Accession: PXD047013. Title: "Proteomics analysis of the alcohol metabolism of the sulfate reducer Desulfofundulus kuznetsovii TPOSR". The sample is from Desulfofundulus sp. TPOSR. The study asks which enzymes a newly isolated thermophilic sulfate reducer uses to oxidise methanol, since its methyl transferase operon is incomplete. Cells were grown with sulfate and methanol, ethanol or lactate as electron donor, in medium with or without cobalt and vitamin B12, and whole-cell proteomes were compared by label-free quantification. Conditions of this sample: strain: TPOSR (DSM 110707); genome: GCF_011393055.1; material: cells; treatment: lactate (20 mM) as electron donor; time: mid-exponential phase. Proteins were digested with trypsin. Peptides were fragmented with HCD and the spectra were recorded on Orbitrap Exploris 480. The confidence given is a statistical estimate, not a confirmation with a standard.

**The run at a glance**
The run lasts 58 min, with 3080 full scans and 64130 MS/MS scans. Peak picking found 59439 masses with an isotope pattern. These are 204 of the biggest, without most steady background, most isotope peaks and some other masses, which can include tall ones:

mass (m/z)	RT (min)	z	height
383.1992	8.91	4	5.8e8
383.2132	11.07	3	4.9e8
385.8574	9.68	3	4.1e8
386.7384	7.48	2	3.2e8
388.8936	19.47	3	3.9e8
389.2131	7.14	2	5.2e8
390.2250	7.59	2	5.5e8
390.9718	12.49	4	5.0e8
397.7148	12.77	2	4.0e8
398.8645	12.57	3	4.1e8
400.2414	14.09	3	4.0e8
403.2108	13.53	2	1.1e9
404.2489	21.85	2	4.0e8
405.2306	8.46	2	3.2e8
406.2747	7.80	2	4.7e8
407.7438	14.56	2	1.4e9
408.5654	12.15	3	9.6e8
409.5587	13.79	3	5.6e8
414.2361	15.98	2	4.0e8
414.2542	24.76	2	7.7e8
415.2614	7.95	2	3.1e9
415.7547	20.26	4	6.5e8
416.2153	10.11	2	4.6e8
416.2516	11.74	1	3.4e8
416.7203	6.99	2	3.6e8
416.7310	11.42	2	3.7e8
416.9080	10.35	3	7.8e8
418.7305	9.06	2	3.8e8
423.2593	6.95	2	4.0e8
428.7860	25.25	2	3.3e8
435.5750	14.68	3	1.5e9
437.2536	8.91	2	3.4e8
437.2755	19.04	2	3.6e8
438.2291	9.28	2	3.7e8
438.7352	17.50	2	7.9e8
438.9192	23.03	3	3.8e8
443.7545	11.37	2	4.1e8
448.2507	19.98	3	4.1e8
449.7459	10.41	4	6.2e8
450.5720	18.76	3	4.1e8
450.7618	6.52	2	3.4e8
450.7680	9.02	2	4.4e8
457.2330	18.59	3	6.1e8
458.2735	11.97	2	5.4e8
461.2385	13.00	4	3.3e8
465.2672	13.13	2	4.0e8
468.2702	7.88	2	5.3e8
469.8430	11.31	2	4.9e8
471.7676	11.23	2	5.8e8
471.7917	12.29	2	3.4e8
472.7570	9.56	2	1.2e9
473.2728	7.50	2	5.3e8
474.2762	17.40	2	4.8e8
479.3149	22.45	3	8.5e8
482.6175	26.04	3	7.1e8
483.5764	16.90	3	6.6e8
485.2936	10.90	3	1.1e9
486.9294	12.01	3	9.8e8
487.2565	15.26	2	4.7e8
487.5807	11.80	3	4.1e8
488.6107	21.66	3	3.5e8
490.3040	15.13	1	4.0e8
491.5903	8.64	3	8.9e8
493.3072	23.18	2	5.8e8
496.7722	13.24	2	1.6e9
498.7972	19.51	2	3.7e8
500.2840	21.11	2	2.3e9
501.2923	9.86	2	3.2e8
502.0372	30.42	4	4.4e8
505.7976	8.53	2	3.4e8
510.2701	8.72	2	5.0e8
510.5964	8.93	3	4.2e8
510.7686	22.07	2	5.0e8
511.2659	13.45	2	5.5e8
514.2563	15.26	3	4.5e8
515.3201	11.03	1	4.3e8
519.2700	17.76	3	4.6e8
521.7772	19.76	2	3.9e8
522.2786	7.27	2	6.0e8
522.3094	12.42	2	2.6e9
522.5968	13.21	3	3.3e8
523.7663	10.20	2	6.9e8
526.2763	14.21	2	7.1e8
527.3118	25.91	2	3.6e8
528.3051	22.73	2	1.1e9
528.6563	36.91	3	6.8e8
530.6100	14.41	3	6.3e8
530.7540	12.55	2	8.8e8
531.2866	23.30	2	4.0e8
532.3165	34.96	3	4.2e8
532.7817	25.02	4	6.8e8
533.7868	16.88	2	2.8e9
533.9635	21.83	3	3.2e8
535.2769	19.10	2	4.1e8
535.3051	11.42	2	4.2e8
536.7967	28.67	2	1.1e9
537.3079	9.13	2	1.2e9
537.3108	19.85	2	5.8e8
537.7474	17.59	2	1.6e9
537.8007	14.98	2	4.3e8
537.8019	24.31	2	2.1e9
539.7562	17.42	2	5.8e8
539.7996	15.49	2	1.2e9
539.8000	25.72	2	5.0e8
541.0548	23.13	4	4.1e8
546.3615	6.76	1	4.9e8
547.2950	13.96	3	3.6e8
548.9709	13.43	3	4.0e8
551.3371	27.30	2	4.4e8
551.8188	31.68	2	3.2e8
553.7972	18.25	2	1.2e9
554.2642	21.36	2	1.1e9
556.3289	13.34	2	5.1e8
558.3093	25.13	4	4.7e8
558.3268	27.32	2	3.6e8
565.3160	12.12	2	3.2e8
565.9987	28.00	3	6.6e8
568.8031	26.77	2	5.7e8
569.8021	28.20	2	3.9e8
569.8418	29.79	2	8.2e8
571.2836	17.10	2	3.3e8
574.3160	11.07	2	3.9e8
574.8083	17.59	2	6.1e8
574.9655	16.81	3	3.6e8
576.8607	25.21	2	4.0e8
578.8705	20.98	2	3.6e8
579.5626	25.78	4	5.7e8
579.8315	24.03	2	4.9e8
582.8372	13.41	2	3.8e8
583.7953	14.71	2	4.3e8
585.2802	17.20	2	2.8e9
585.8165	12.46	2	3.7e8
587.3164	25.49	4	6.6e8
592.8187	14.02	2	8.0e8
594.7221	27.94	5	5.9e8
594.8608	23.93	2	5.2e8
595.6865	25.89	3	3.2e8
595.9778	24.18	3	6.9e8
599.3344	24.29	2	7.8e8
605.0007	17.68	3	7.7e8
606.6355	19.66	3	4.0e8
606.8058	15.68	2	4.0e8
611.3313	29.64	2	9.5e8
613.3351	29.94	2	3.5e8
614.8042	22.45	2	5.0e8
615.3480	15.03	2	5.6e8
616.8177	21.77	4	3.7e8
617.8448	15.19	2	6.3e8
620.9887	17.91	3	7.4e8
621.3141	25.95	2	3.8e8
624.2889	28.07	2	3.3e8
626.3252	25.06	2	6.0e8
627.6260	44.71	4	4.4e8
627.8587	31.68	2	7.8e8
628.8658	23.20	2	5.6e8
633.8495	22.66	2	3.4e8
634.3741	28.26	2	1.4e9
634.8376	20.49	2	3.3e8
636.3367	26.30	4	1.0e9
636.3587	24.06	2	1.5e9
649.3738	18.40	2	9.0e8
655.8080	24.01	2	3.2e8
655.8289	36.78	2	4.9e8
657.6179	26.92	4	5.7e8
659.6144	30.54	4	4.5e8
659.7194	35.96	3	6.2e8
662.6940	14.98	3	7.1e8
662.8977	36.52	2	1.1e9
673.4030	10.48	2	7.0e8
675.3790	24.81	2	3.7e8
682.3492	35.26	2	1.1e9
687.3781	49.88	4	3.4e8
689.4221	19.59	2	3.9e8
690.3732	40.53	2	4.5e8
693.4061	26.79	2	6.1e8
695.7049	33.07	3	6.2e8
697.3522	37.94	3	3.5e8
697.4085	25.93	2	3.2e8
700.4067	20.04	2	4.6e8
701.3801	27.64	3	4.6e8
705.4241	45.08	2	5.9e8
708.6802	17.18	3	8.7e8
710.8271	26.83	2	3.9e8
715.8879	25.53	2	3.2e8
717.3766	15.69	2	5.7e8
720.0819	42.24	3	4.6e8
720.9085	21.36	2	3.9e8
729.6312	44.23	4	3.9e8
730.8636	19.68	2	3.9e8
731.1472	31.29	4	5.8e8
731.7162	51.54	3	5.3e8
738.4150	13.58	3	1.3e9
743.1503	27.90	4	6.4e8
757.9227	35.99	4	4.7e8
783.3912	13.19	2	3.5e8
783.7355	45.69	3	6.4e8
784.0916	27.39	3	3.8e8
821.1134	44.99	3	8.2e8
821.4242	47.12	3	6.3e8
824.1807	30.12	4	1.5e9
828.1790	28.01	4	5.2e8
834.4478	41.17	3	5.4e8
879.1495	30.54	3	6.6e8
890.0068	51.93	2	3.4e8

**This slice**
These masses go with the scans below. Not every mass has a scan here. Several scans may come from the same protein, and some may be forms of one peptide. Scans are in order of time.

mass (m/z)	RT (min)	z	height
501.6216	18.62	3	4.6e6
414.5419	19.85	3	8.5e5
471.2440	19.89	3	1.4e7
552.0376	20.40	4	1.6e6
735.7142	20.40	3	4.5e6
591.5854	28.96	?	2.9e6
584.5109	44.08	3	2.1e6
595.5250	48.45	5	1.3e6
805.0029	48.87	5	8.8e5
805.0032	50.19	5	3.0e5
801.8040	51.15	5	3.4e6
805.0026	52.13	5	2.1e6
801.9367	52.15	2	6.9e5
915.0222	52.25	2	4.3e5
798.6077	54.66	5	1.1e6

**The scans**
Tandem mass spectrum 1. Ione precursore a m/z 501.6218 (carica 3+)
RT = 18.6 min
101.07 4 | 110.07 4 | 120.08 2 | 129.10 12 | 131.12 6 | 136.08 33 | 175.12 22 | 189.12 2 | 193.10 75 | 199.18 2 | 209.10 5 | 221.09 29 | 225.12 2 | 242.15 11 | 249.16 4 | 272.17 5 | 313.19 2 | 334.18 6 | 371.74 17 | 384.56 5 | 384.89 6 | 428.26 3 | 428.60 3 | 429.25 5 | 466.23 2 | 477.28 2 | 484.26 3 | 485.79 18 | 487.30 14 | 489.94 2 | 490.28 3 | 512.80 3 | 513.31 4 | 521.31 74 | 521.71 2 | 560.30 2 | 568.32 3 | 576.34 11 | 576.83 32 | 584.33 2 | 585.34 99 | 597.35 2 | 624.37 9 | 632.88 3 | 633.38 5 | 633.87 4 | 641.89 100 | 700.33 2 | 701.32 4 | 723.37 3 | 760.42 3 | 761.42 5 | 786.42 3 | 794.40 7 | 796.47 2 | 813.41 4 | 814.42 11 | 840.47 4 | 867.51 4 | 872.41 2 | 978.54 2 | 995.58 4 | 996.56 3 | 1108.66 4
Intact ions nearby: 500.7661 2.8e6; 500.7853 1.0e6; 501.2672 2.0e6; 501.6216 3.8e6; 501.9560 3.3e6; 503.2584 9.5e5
Peak identities: y1+ = 175.12; y4+ = 487.30; y6++ = 371.74; y7++ = 429.25; y8++ = 485.79; y9++ = 521.31; y10++ = 585.34; y11++ = 641.89; y11+++ = 428.26; b2+ = 221.09; b3+ = 334.18; y7-NH3+ = 840.47; y8-NH3++ = 477.28; y9-NH3++ = 512.80; y10-H2O++ = 576.34; y10-NH3++ = 576.83; y11-H2O++ = 632.88; a2+ = 193.10; int. LQ = 242.15; int. LQA = 313.19; imm Q = 101.07; imm Y = 136.08; y11+++ isotope = 428.60
Top candidate: GYLQAIDRVPSKR
Assignment confidence: secure, 99%
Protein: a variant or close relative of anaerobic carbon-monoxide dehydrogenase (SAMN02745219_00173, A0A1M6AJZ4, Desulfofundulus thermosubterraneus)

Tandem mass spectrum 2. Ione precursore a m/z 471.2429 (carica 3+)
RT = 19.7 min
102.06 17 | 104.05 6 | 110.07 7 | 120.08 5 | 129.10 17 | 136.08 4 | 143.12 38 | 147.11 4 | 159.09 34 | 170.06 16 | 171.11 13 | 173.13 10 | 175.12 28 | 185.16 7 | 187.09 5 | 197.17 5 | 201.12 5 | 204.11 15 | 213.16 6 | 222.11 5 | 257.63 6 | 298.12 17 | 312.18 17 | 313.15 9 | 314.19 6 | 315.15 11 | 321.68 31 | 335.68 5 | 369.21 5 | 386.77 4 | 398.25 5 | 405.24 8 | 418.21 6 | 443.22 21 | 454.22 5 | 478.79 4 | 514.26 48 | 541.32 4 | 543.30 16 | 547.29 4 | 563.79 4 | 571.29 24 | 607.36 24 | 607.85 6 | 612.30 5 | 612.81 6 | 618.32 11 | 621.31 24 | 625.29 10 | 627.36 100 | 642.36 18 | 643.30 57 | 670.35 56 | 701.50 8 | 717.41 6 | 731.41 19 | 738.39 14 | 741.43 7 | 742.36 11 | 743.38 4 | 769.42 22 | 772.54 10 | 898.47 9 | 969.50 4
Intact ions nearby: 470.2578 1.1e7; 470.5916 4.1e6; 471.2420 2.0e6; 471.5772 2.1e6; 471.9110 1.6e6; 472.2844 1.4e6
Peak identities: y1+ = 175.12; y2+ = 312.18; y3+ = 443.22; y3++ = 222.11; y4+ = 514.26; y4++ = 257.63; y5+ = 643.30; y6+ = 742.36; y9++ = 563.79; y10++ = 621.31; b2+ = 171.11; b5+ = 571.29; b6+ = 670.35; b6++ = 335.68; b7+ = 769.42; b8+ = 898.47; b9+ = 969.50; y5-H2O+ = 625.29; y5-H2O++ = 313.15; y10-H2O++ = 612.30; a2+ = 143.12; a6+ = 642.36; imm E = 102.06; imm M = 104.05; imm H = 110.07; y10-H2O++ isotope = 612.81
Top candidate: GIDREVVEAMHR
Assignment confidence: secure, 99%
Protein: anaerobic carbon-monoxide dehydrogenase (SAMN02745219_00173, A0A1M6AJZ4, Desulfofundulus thermosubterraneus)

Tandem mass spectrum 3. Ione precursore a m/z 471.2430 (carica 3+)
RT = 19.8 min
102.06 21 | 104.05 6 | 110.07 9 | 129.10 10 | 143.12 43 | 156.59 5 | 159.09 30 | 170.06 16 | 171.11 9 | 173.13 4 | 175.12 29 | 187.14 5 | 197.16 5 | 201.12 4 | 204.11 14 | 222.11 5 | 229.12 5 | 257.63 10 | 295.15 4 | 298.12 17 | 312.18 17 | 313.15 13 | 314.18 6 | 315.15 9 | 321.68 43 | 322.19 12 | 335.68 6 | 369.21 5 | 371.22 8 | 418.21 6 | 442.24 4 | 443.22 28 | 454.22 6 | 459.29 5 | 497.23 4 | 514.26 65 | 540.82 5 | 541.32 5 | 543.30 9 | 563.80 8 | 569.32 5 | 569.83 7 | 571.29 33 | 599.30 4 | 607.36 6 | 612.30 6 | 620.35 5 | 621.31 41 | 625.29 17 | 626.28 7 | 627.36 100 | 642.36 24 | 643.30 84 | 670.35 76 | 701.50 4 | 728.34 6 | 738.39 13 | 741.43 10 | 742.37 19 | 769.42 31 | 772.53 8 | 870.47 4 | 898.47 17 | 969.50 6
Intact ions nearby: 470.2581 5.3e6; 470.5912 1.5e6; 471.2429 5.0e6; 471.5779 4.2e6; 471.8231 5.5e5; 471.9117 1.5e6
The same precursor as scan 2 and at about the same time. Recurring here: that scan's y3+, y3++, y4+, y4++, y5+, y6+, y9++ and y10++.
Peak identities: y1+ = 175.12; y2+ = 312.18; y2++ = 156.59; y3+ = 443.22; y3++ = 222.11; y4+ = 514.26; y4++ = 257.63; y5+ = 643.30; y6+ = 742.37; y9++ = 563.80; y10++ = 621.31; b2+ = 171.11; b4+ = 442.24; b5+ = 571.29; b6+ = 670.35; b6++ = 335.68; b7+ = 769.42; b8+ = 898.47; b9+ = 969.50; y2-NH3+ = 295.15; y4-NH3+ = 497.23; y5-H2O+ = 625.29; y5-H2O++ = 313.15; y10-H2O++ = 612.30; a2+ = 143.12; a6+ = 642.36; a7+ = 741.43; a8+ = 870.47; int. ID-CO = 201.12; int. ID = 229.12; imm E = 102.06; imm M = 104.05; imm H = 110.07
Top candidate: GIDREVVEAMHR
Assignment confidence: secure, 99%
Protein: anaerobic carbon-monoxide dehydrogenase (SAMN02745219_00173, A0A1M6AJZ4, Desulfofundulus thermosubterraneus)

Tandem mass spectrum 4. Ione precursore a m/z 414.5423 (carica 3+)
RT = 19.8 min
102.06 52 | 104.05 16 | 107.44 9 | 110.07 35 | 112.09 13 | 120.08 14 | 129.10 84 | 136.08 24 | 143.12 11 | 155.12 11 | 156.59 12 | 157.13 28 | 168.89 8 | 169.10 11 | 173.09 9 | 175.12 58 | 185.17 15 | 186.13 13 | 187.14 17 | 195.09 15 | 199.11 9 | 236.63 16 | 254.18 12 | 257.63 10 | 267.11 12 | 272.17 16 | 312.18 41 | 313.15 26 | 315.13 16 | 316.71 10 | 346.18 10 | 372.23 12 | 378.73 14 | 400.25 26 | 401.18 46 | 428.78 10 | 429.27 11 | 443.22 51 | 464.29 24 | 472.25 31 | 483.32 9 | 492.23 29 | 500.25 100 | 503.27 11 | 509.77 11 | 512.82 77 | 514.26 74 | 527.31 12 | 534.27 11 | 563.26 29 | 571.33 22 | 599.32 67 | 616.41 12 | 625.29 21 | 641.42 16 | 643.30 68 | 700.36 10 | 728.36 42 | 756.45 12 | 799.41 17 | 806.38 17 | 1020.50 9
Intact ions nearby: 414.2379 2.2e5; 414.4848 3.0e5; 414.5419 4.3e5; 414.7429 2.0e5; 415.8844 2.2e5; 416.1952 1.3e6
Against scan 2, the neutral mass is about 170.10 Da lighter. Shared peaks include that scan's y1+, y2+, y3+, y4+, y4++ and y5+. Moved by the same mass: scan 2's b5+ to 401.18 (b3+ here), b6+ to 500.25 (b4+ here), b7+ to 599.32 (b5+ here), b8+ to 728.36 (b6+ here), b9+ to 799.41 (b7+ here).
Peak identities: y1+ = 175.12; y2+ = 312.18; y2++ = 156.59; y3+ = 443.22; y4+ = 514.26; y4++ = 257.63; y5+ = 643.30; b3+ = 401.18; b4+ = 500.25; b5+ = 599.32; b6+ = 728.36; b7+ = 799.41; y5-H2O+ = 625.29; y5-H2O++ = 313.15; a4+ = 472.25; a6+ = 700.36; imm E = 102.06; imm M = 104.05; imm H = 110.07; imm R-NH3 = 112.09
Top candidate: DREVVEAMHR
Assignment confidence: secure, 99%
Protein: anaerobic carbon-monoxide dehydrogenase (SAMN02745219_00173, A0A1M6AJZ4, Desulfofundulus thermosubterraneus)

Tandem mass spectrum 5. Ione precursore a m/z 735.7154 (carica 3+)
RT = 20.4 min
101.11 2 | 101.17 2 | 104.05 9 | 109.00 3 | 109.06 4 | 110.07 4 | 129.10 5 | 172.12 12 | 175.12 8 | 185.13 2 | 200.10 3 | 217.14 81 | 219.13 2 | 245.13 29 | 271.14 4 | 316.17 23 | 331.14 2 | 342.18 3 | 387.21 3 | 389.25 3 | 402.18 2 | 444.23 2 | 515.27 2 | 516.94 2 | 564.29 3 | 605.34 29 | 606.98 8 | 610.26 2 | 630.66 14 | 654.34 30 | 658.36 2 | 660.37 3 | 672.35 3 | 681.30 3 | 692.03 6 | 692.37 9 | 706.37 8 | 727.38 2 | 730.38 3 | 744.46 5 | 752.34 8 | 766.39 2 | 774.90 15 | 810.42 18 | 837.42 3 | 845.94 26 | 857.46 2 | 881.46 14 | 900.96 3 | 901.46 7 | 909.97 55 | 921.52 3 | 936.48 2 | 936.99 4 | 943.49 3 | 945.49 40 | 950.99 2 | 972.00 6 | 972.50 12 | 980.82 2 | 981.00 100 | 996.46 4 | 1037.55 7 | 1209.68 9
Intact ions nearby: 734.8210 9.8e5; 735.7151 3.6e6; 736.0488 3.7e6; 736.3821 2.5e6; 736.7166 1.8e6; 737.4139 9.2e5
Peak identities: y1+ = 175.12; y3+ = 389.25; y6+ = 744.46; y10+ = 1209.68; y10++ = 605.34; y12++ = 706.37; y13++ = 774.90; y14++ = 810.42; y15++ = 845.94; y16++ = 881.46; y17++ = 909.97; y18++ = 945.49; y18+++ = 630.66; y19++ = 981.00; y20++ = 1037.55; y20+++ = 692.03; b2+ = 245.13; b3+ = 316.17; b4+ = 387.21; b5+ = 444.23; b6+ = 515.27; b11+ = 996.46; y11-NH3++ = 654.34; y13-NH3++ = 766.39; y15-NH3++ = 837.42; y17-H2O++ = 900.96; y17-NH3++ = 901.46; y18-H2O++ = 936.48; y19-H2O++ = 972.00; y19-NH3++ = 972.50; a2+ = 217.14; int. IA = 185.13; int. AAG = 200.10; int. AAGA = 271.14; imm M = 104.05; imm H = 110.07; y20+++ isotope = 692.37; y18-H2O++ isotope = 936.99
Top candidate: MIAAGAAAHSDHGRDIIETLR
Assignment confidence: secure, 99%
Protein: anaerobic carbon-monoxide dehydrogenase (SAMN02745219_00173, A0A1M6AJZ4, Desulfofundulus thermosubterraneus)

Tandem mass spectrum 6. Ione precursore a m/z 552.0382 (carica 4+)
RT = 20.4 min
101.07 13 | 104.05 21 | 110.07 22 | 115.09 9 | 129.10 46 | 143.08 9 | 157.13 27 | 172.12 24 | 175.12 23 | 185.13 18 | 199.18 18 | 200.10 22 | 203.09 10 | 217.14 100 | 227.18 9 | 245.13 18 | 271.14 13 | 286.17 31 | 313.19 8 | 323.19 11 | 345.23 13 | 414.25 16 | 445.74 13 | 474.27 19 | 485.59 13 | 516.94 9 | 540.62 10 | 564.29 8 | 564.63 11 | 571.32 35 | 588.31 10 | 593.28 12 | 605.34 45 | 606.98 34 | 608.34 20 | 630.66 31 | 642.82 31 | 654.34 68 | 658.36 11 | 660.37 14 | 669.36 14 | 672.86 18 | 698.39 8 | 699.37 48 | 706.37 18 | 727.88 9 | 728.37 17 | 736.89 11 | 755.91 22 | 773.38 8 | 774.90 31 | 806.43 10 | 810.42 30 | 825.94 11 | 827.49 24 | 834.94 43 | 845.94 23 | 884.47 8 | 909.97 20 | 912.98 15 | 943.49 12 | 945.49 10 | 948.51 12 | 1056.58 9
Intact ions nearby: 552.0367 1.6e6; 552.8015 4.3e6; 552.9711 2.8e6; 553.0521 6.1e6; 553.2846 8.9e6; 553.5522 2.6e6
The same neutral mass as scan 5, at another charge and at about the same time. The peaks in common include scan 5's y10++, y12++, y13++, y14++, y15++, y17++, y18++ and y18+++.
Peak identities: y1+ = 175.12; y10++ = 605.34; y12++ = 706.37; y13++ = 774.90; y13+++ = 516.94; y14++ = 810.42; y14+++ = 540.62; y15++ = 845.94; y15+++ = 564.29; y17++ = 909.97; y17+++ = 606.98; y18++ = 945.49; y18+++ = 630.66; y19+++ = 654.34; b2+ = 245.13; a2+ = 217.14; int. AAG = 200.10; int. AAGA = 271.14; int. IAAG = 313.19; imm M = 104.05; imm H = 110.07; y15+++ isotope = 564.63
Top candidate: MIAAGAAAHSDHGRDIIETLR
Assignment confidence: probable, 90%
Protein: anaerobic carbon-monoxide dehydrogenase (SAMN02745219_00173, A0A1M6AJZ4, Desulfofundulus thermosubterraneus)
Probably co-isolated: ILHKTDVGGVKIGLDSPEAVR, charge 4, m/z 551.82; its peaks: b2+ = 227.18; y3+ = 345.23; y4+ = 474.27; y5+ = 571.32; y6+ = 658.36; y7+ = 773.38; y9+ = 943.49; y10+ = 1056.58

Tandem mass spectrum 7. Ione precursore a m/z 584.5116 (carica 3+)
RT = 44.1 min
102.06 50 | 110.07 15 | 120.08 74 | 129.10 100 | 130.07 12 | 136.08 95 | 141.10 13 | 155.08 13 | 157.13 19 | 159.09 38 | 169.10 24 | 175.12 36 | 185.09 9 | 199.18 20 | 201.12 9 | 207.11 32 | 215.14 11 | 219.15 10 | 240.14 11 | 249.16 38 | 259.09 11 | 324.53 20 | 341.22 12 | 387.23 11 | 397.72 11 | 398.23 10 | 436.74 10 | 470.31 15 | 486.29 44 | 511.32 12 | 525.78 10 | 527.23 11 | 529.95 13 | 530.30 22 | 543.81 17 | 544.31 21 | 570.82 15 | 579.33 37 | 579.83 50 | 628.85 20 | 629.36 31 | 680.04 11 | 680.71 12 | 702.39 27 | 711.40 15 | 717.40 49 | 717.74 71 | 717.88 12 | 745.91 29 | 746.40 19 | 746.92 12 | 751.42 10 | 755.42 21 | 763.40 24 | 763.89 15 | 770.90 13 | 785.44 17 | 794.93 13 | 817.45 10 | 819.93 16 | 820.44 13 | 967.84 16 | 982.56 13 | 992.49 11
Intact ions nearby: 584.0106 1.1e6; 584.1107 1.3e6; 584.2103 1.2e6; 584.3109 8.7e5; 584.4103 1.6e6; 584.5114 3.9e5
Peak identities: no ion series assigned
Top candidate: unknown

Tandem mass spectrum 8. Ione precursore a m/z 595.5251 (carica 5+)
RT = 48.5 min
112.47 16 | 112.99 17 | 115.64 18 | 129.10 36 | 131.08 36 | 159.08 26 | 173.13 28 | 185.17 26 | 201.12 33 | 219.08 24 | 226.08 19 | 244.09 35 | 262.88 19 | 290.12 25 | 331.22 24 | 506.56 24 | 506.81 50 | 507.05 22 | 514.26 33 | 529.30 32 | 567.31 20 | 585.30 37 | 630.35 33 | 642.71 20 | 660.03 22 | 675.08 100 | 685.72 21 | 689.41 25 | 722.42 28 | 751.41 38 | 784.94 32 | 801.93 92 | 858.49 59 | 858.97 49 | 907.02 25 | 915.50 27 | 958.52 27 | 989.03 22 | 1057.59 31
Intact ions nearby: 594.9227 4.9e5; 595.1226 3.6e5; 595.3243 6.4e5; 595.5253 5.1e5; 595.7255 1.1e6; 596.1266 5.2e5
Peak identities: y5+ = 630.35; y8+ = 958.52; y9+ = 1057.59; y9++ = 529.30; y13++ = 751.41; y14++ = 801.93; b2+ = 159.08; b5+ = 514.26; b6+ = 585.30; y1-H2O+ = 129.10; a2+ = 131.08; int. AAM(ox) = 290.12
Top candidate: SALQNAASIAAM(ox)ILTTETLVAEKPEKEK
Assignment confidence: probable, 90%
Protein: Chaperonin GroEL (groEL, A0A1M6E6S5, Desulfofundulus thermosubterraneus)

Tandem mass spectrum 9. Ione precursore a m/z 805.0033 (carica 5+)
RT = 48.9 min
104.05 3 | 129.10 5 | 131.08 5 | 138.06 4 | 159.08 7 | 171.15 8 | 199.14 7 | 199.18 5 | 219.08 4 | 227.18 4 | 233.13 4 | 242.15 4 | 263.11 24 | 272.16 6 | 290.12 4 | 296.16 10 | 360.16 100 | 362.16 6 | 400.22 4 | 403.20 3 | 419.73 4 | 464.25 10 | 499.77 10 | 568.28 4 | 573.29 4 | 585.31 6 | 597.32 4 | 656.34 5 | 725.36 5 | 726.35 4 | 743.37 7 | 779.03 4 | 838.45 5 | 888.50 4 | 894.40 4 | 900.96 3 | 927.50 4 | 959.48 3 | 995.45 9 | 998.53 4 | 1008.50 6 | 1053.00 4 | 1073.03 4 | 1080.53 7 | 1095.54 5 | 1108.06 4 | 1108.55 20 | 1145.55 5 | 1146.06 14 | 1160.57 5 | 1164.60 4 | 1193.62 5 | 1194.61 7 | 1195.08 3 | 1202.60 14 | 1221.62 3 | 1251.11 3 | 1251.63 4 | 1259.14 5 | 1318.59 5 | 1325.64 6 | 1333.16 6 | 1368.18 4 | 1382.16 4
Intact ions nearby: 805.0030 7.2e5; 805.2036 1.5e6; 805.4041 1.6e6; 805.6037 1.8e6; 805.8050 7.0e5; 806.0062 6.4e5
Against scan 8, the neutral mass is about 1047.39 Da heavier. The peaks in common include scan 8's b2+ and b6+. Moved by the same mass, divided by the ion's charge: scan 8's y9++ to 1053.00 (y20++ here), y14++ to 1325.64 (y25++ here).
Peak identities: y2+ = 263.11; y3+ = 360.16; y20++ = 1053.00; y25++ = 1325.64; y26++ = 1382.16; y27+++ = 959.48; y28+++ = 1008.50; b2+ = 159.08; b3+ = 272.16; b4+ = 400.22; b6+ = 585.31; b7+ = 656.34; b8+ = 743.37; b10+ = 927.50; b11+ = 998.53; b12+ = 1145.55; y3-CH4SO+ = 296.16; y17-H2O++ = 894.40; b6-NH3+ = 568.28; b8-H2O+ = 725.36; b8-NH3+ = 726.35; b9-H2O+ = 838.45; a2+ = 131.08; int. IL-CO = 199.18; int. AM(ox) = 219.08; int. IL = 227.18; int. LQ = 242.15; int. AAM(ox) = 290.12; int. IAAM(ox) = 403.20; imm M = 104.05
Top candidate: SALQNAASIAAM(ox)ILTTETLVAEKPEKEKDTGMGGGMPPM(ox)
Assignment confidence: probable, 85%
Other candidates: another sequence or form - outside chance, 15%
Protein: Chaperonin GroEL (groEL, A0A1M6E6S5, Desulfofundulus thermosubterraneus)

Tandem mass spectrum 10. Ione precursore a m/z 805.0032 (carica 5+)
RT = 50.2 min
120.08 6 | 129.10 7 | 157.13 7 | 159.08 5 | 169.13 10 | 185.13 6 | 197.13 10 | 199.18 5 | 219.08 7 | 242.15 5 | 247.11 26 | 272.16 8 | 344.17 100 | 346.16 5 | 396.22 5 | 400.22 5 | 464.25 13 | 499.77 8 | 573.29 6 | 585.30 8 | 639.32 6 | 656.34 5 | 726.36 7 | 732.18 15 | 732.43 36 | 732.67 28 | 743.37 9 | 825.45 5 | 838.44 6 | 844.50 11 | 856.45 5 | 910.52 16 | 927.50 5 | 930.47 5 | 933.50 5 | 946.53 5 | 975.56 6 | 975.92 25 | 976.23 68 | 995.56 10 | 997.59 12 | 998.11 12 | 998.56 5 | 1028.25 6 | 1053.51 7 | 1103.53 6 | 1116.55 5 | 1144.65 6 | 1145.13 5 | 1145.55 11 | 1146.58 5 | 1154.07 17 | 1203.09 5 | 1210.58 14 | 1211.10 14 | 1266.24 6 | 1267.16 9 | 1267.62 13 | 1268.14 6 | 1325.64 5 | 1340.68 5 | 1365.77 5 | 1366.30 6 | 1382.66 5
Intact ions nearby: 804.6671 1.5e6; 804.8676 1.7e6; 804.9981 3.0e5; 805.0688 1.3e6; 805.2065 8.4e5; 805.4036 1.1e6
Peak identities: y2+ = 247.11; y3+ = 344.17; y25++ = 1325.64; b2+ = 159.08; b3+ = 272.16; b4+ = 400.22; b6+ = 585.30; b7+ = 656.34; b8+ = 743.37; b9+ = 856.45; b10+ = 927.50; b12+ = 1145.55; b7-NH3+ = 639.32; b9-H2O+ = 838.44
Top candidate: SALQNAASIAAM(ox)ILTTETLVAEKPEKEKDTGM(ox)GGGMPPM
Assignment confidence: uncertain, 45%
Other candidates: SALQNAASIAAM(ox)ILTTETLVAEKPEKEKDTGMGGGM(ox)PPM - uncertain, 45%; another sequence or form - outside chance, 10%
Protein: Chaperonin GroEL (groEL, A0A1M6E6S5, Desulfofundulus thermosubterraneus)

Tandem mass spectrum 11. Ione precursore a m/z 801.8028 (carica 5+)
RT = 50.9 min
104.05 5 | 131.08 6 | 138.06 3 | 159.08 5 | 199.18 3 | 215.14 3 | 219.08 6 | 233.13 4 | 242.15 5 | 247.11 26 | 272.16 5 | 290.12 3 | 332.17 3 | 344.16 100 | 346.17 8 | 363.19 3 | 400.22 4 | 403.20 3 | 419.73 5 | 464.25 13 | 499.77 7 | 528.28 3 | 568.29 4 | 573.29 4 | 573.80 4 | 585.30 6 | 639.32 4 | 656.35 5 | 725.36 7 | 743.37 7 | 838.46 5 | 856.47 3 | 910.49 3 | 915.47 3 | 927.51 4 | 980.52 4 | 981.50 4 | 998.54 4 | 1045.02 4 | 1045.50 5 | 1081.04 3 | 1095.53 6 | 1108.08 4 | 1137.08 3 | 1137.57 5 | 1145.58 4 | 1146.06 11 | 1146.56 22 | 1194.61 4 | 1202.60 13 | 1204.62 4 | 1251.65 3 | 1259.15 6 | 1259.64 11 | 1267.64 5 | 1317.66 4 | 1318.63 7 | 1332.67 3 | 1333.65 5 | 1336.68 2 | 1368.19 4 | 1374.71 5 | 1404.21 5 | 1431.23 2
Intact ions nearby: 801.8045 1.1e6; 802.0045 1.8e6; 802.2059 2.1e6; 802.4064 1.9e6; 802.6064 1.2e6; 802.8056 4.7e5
Compared with scan 9, this peptide measures about 16.00 Da lighter. The peaks in common include that scan's b2+, b3+, b4+, b6+, b7+, b8+, b10+ and b11+. Moved by the same mass, divided by the ion's charge: that scan's y2+ to 247.11, y3+ to 344.16, y20++ to 1045.02, y25++ to 1317.66.
Peak identities: y2+ = 247.11; y3+ = 344.16; y20++ = 1045.02; y25++ = 1317.66; y35+++ = 1202.60; b2+ = 159.08; b3+ = 272.16; b4+ = 400.22; b6+ = 585.30; b7+ = 656.35; b8+ = 743.37; b9+ = 856.47; b10+ = 927.51; b11+ = 998.54; b12+ = 1145.58; b6-NH3+ = 568.29; b7-NH3+ = 639.32; b8-H2O+ = 725.36; b9-H2O+ = 838.46; b10-NH3+ = 910.49; b11-H2O+ = 980.52; b11-NH3+ = 981.50; a2+ = 131.08; int. LT = 215.14; int. AM(ox) = 219.08; int. LQ = 242.15; int. AAM(ox) = 290.12; int. AM(ox)I = 332.17; int. IAAM(ox) = 403.20; imm M = 104.05
Top candidate: SALQNAASIAAM(ox)ILTTETLVAEKPEKEKDTGMGGGMPPM
Assignment confidence: probable, 85%
Other candidates: another sequence or form - outside chance, 15%
Protein: Chaperonin GroEL (groEL, A0A1M6E6S5, Desulfofundulus thermosubterraneus)

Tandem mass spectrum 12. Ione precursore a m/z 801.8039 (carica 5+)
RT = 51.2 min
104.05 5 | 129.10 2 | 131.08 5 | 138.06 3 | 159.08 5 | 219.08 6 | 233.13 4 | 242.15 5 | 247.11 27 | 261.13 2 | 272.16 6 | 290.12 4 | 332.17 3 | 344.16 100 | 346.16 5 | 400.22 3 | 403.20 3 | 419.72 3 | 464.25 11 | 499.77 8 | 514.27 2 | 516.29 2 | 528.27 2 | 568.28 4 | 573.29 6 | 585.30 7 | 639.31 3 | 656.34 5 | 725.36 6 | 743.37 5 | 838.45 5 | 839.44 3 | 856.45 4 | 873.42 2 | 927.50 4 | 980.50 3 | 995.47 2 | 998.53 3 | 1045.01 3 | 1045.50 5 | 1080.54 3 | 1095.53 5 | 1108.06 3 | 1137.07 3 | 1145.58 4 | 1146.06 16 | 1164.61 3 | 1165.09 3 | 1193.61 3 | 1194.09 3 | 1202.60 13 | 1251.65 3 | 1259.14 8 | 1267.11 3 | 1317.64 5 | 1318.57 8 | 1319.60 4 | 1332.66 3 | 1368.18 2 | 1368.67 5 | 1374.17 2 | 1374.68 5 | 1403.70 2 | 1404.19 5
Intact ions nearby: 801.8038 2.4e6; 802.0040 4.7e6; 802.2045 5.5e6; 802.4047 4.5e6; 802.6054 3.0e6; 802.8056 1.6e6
Same precursor as scan 11 and at about the same time. The peaks in common include that scan's b10+, b11+, b12+, y2+, y3+, y20++, y25++ and y35+++.
Peak identities: y2+ = 247.11; y3+ = 344.16; y19++ = 995.47; y20++ = 1045.01; y24++ = 1267.11; y25++ = 1317.64; y26++ = 1374.17; y35+++ = 1202.60; b2+ = 159.08; b3+ = 272.16; b4+ = 400.22; b5+ = 514.27; b6+ = 585.30; b7+ = 656.34; b8+ = 743.37; b9+ = 856.45; b10+ = 927.50; b11+ = 998.53; b12+ = 1145.58; b6-NH3+ = 568.28; b7-NH3+ = 639.31; b8-H2O+ = 725.36; b9-H2O+ = 838.45; b9-NH3+ = 839.44; a2+ = 131.08; int. AM(ox) = 219.08; int. M(ox)I-CO = 233.13; int. LQ = 242.15; int. M(ox)I = 261.13; int. AAM(ox) = 290.12; int. AM(ox)I = 332.17; imm M = 104.05; y26++ isotope = 1374.68
Top candidate: SALQNAASIAAM(ox)ILTTETLVAEKPEKEKDTGMGGGMPPM
Assignment confidence: probable, 90%
Protein: Chaperonin GroEL (groEL, A0A1M6E6S5, Desulfofundulus thermosubterraneus)

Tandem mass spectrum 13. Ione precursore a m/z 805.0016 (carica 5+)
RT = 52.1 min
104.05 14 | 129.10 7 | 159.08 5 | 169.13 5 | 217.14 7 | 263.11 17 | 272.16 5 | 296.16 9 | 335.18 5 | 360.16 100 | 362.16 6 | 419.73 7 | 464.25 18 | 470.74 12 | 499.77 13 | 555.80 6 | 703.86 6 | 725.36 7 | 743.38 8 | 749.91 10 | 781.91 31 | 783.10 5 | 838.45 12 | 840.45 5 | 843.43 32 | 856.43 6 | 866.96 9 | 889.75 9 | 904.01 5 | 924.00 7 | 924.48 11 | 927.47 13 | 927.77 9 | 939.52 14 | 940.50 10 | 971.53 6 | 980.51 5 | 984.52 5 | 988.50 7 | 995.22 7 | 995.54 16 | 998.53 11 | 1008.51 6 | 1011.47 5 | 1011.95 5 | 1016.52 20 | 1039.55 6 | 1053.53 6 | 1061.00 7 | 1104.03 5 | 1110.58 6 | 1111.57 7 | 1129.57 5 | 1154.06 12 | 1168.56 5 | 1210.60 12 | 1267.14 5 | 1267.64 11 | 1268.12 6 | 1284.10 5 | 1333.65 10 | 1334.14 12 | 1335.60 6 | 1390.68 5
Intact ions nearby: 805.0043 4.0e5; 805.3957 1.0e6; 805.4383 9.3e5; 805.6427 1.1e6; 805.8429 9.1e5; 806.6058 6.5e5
Peak identities: y2+ = 263.11; y3+ = 360.16; y19++ = 1011.47; y20++ = 1061.00; y25++ = 1333.65; y28+++ = 1008.51; b2+ = 159.08; b3+ = 272.16; b8+ = 743.38; b10+ = 927.47; b11+ = 998.53; b12+ = 1129.57; y3-CH4SO+ = 296.16; b8-H2O+ = 725.36; b9-H2O+ = 838.45; b11-H2O+ = 980.51; b12-H2O+ = 1111.57; imm M = 104.05
Top candidate: SALQNAASIAAMILTTETLVAEKPEKEKDTGMGGGM(ox)PPM(ox)
Assignment confidence: outside chance, 30%
Other candidates: SALQNAASIAAMILTTETLVAEKPEKEKDTGM(ox)GGGMPPM(ox) - outside chance, 30%; another sequence or form - uncertain, 40%
Protein: Chaperonin GroEL (groEL, A0A1M6E6S5, Desulfofundulus thermosubterraneus), if the peptide is right
Probably co-isolated: KVNGESLDPVALVEKLNALGGANGIGVVDM(ox)VENRLVGMK, charge 5, m/z 805.24; its peaks: y3+ = 335.18; b8+ = 843.43; b10+ = 1039.55; b11+ = 1110.58

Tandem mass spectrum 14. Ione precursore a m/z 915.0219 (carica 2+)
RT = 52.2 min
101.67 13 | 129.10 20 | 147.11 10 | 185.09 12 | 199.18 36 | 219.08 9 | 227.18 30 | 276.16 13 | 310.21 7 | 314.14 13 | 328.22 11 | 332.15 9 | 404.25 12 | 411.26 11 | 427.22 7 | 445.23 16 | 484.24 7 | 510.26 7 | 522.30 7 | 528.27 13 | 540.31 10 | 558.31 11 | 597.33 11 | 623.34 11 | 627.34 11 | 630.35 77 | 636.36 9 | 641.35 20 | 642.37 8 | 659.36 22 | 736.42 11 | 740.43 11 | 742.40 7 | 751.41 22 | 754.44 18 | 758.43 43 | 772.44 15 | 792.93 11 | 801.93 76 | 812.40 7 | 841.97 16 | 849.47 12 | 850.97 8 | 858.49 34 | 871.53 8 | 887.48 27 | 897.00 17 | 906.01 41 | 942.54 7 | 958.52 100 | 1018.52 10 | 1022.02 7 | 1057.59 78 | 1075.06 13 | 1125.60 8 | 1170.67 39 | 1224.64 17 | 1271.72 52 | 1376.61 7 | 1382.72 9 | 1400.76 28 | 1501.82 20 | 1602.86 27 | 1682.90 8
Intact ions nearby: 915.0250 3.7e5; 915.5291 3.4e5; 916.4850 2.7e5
Relative to scan 8, this peptide measures about 1144.56 Da lighter. Shared peaks include that scan's y5+, y8+, y9+, y13++ and y14++.
Peak identities: y1+ = 147.11; y2+ = 276.16; y3+ = 404.25; y5+ = 630.35; y6+ = 758.43; y7+ = 887.48; y8+ = 958.52; y9+ = 1057.59; y10+ = 1170.67; y11+ = 1271.72; y11++ = 636.36; y12+ = 1400.76; y13+ = 1501.82; y13++ = 751.41; y14+ = 1602.86; y14++ = 801.93; y15++ = 858.49; b2+ = 227.18; b3+ = 328.22; b5+ = 558.31; b6+ = 659.36; b7+ = 772.44; b8+ = 871.53; b9+ = 942.54; b15+ = 1682.90; b15++ = 841.97; y1-H2O+ = 129.10; y6-H2O+ = 740.43; y13-H2O++ = 742.40; y14-H2O++ = 792.93; y15-H2O++ = 849.47; b3-H2O+ = 310.21; b4-H2O+ = 411.26; b5-H2O+ = 540.31; b6-H2O+ = 641.35; b7-H2O+ = 754.44; a2+ = 199.18; precursor-H2O++ = 906.01; int. LTTE = 445.23; int. EKPE = 484.24
Top candidate: ILTTETLVAEKPEKEK
Assignment confidence: secure, 99%
Protein: Chaperonin GroEL (groEL, A0A1M6E6S5, Desulfofundulus thermosubterraneus)

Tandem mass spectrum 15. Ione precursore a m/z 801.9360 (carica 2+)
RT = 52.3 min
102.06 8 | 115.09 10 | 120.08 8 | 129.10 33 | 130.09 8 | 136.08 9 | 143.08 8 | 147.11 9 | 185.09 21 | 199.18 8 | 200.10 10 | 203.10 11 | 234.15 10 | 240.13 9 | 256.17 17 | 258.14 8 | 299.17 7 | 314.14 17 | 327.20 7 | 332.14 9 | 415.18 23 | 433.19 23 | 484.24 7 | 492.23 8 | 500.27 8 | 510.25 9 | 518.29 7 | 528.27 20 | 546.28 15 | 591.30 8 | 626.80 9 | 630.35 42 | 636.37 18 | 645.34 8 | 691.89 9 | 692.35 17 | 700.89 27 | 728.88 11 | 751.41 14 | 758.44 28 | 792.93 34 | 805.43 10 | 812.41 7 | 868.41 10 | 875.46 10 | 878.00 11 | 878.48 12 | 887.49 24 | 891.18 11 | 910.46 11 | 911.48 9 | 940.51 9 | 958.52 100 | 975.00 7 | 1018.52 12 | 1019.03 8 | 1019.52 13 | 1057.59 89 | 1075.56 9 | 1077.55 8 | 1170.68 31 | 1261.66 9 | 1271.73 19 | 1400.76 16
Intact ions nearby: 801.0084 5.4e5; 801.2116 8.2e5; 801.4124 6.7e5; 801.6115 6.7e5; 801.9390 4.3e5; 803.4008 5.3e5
Against scan 14, the neutral mass is about 226.17 Da lighter. Shared peaks include that scan's y7+, y8+, y9+, y10+, y11+, y11++, y12+ and y13++. Shifted by that mass, divided by the ion's charge: that scan's b5+ to 332.14 (b3+ here), b6+ to 433.19 (b4+ here), b7+ to 546.28 (b5+ here), b8+ to 645.34 (b6+ here), b15++ to 728.88 (b13++ here).
Peak identities: y1+ = 147.11; y5+ = 630.35; y6+ = 758.44; y7+ = 887.49; y8+ = 958.52; y9+ = 1057.59; y10+ = 1170.68; y11+ = 1271.73; y11++ = 636.37; y12+ = 1400.76; y12++ = 700.89; y13++ = 751.41; b2+ = 203.10; b3+ = 332.14; b4+ = 433.19; b5+ = 546.28; b6+ = 645.34; b13++ = 728.88; y1-H2O+ = 129.10; y1-NH3+ = 130.09; y2-H2O+ = 258.14; y8-H2O+ = 940.51; y12-H2O++ = 691.89; b2-H2O+ = 185.09; b3-H2O+ = 314.14; b4-H2O+ = 415.18; b5-H2O+ = 528.27; b11-H2O++ = 591.30; a5+ = 518.29; precursor-H2O++ = 792.93; int. EKPE = 484.24; imm E = 102.06
Top candidate: TTETLVAEKPEKEK
Assignment confidence: secure, 99%
Protein: Chaperonin GroEL (groEL, A0A1M6E6S5, Desulfofundulus thermosubterraneus)

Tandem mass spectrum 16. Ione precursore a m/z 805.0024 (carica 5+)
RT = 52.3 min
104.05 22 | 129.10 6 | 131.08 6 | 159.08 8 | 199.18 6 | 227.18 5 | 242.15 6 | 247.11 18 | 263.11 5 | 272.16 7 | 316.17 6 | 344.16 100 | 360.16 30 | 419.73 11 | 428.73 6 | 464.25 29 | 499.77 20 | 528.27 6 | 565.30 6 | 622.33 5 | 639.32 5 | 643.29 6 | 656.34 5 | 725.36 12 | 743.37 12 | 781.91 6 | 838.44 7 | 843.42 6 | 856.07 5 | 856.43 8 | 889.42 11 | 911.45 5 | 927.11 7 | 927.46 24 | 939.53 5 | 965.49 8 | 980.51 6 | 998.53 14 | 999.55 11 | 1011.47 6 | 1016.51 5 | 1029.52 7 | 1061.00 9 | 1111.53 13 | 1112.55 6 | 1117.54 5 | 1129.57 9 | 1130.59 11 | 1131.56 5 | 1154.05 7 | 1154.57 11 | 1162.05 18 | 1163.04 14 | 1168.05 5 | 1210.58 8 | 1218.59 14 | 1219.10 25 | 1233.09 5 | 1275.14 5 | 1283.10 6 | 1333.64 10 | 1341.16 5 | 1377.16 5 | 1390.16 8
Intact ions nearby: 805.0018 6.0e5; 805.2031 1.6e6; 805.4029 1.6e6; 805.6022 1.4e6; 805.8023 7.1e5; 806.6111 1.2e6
Same precursor as scan 9, but 3 min later. A modification may sit on another residue here, which would move the fragments between the two sites. Recurring here: scan 9's b2+, b3+, b7+, b8+ and b11+.
Peak identities: y2+ = 247.11; y3+ = 344.16; y19++ = 1011.47; y20++ = 1061.00; y21++ = 1117.54; y22++ = 1168.05; y24++ = 1283.10; y25++ = 1333.64; y25+++ = 889.42; y26++ = 1390.16; y26+++ = 927.11; b2+ = 159.08; b3+ = 272.16; b7+ = 656.34; b8+ = 743.37; b11+ = 998.53; b12+ = 1129.57; b7-NH3+ = 639.32; b8-H2O+ = 725.36; b9-H2O+ = 838.44; b11-H2O+ = 980.51; b12-NH3+ = 1112.55; a2+ = 131.08; int. IL-CO = 199.18; int. IL = 227.18; int. LQ = 242.15; int. AMI = 316.17; imm M = 104.05
Top candidate: SALQNAASIAAMILTTETLVAEKPEKEKDTGM(ox)GGGM(ox)PPM
Assignment confidence: favoured, 75%
Other candidates: SALQNAASIAAMILTTETLVAEKPEKEKDTGM(ox)GGGMPPM(ox) - outside chance, 5%; SALQNAASIAAMILTTETLVAEKPEKEKDTGMGGGM(ox)PPM(ox) - outside chance, 5%
Protein: Chaperonin GroEL (groEL, A0A1M6E6S5, Desulfofundulus thermosubterraneus)

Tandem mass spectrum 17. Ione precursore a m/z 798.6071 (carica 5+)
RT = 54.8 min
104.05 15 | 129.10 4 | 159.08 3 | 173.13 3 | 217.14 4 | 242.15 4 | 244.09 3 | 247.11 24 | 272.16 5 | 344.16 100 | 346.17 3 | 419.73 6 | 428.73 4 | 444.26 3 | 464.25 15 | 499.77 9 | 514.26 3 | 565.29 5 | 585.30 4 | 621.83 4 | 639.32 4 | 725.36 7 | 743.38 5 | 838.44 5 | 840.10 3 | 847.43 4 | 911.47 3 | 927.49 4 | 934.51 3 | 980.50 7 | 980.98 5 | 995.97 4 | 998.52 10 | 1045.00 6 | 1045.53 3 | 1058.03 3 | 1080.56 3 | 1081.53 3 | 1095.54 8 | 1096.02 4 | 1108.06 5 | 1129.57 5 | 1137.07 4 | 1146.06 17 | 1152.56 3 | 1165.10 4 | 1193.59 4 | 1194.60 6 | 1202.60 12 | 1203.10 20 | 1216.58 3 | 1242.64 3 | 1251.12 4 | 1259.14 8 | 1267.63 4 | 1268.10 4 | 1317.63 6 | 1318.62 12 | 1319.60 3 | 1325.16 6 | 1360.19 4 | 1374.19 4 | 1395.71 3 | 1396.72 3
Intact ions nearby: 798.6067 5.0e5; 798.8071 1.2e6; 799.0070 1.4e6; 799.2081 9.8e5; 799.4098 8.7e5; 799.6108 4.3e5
Relative to scan 11, this peptide measures about 15.98 Da lighter. Recurring here: scan 11's b3+, b6+, b8+, b10+, b11+, y2+, y3+ and y20++.
Peak identities: y2+ = 247.11; y3+ = 344.16; y20++ = 1045.00; y23++ = 1216.58; y25++ = 1317.63; y26++ = 1374.19; b2+ = 159.08; b3+ = 272.16; b5+ = 514.26; b6+ = 585.30; b8+ = 743.38; b10+ = 927.49; b11+ = 998.52; b12+ = 1129.57; b13+ = 1242.64; b7-NH3+ = 639.32; b8-H2O+ = 725.36; b9-H2O+ = 838.44; b11-H2O+ = 980.50; int. LQ = 242.15; imm M = 104.05
Top candidate: SALQNAASIAAMILTTETLVAEKPEKEKDTGMGGGMPPM
Assignment confidence: probable, 90%
Protein: Chaperonin GroEL (groEL, A0A1M6E6S5, Desulfofundulus thermosubterraneus)

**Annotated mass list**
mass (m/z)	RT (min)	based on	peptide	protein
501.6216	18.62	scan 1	GYLQAIDRVPSKR	a variant or close relative of anaerobic carbon-monoxide dehydrogenase (A0A1M6AJZ4)
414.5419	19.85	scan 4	DREVVEAMHR	anaerobic carbon-monoxide dehydrogenase (A0A1M6AJZ4)
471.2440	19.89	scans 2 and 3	GIDREVVEAMHR	anaerobic carbon-monoxide dehydrogenase (A0A1M6AJZ4)
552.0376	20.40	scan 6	MIAAGAAAHSDHGRDIIETLR	anaerobic carbon-monoxide dehydrogenase (A0A1M6AJZ4)
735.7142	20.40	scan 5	MIAAGAAAHSDHGRDIIETLR	anaerobic carbon-monoxide dehydrogenase (A0A1M6AJZ4)
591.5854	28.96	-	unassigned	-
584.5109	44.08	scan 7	unassigned	-
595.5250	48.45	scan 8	SALQNAASIAAM(ox)ILTTETLVAEKPEKEK	groEL
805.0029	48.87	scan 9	SALQNAASIAAM(ox)ILTTETLVAEKPEKEKDTGMGGGMPPM(ox)	groEL
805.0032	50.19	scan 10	SALQNAASIAAM(ox)ILTTETLVAEKPEKEKDTGM(ox)GGGMPPM (site uncertain)	groEL
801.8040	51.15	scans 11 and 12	SALQNAASIAAM(ox)ILTTETLVAEKPEKEKDTGMGGGMPPM	groEL
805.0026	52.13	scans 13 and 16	SALQNAASIAAMILTTETLVAEKPEKEKDTGM(ox)GGGM(ox)PPM (site uncertain)	groEL
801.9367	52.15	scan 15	TTETLVAEKPEKEK	groEL
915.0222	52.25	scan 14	ILTTETLVAEKPEKEK	groEL
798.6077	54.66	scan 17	SALQNAASIAAMILTTETLVAEKPEKEKDTGMGGGMPPM	groEL

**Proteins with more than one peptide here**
- Scans 1, 2, 3, 4, 5 and 6: 4 peptides of anaerobic carbon-monoxide dehydrogenase (SAMN02745219_00173, A0A1M6AJZ4, Desulfofundulus thermosubterraneus) or of its close relatives.
- Scans 8, 9, 10, 11, 12, 14, 15, 16 and 17: 4 peptides of Chaperonin GroEL (groEL, A0A1M6E6S5, Desulfofundulus thermosubterraneus). These scans cover residues 501-539 of its 539 residues. Scan 13 may belong here too.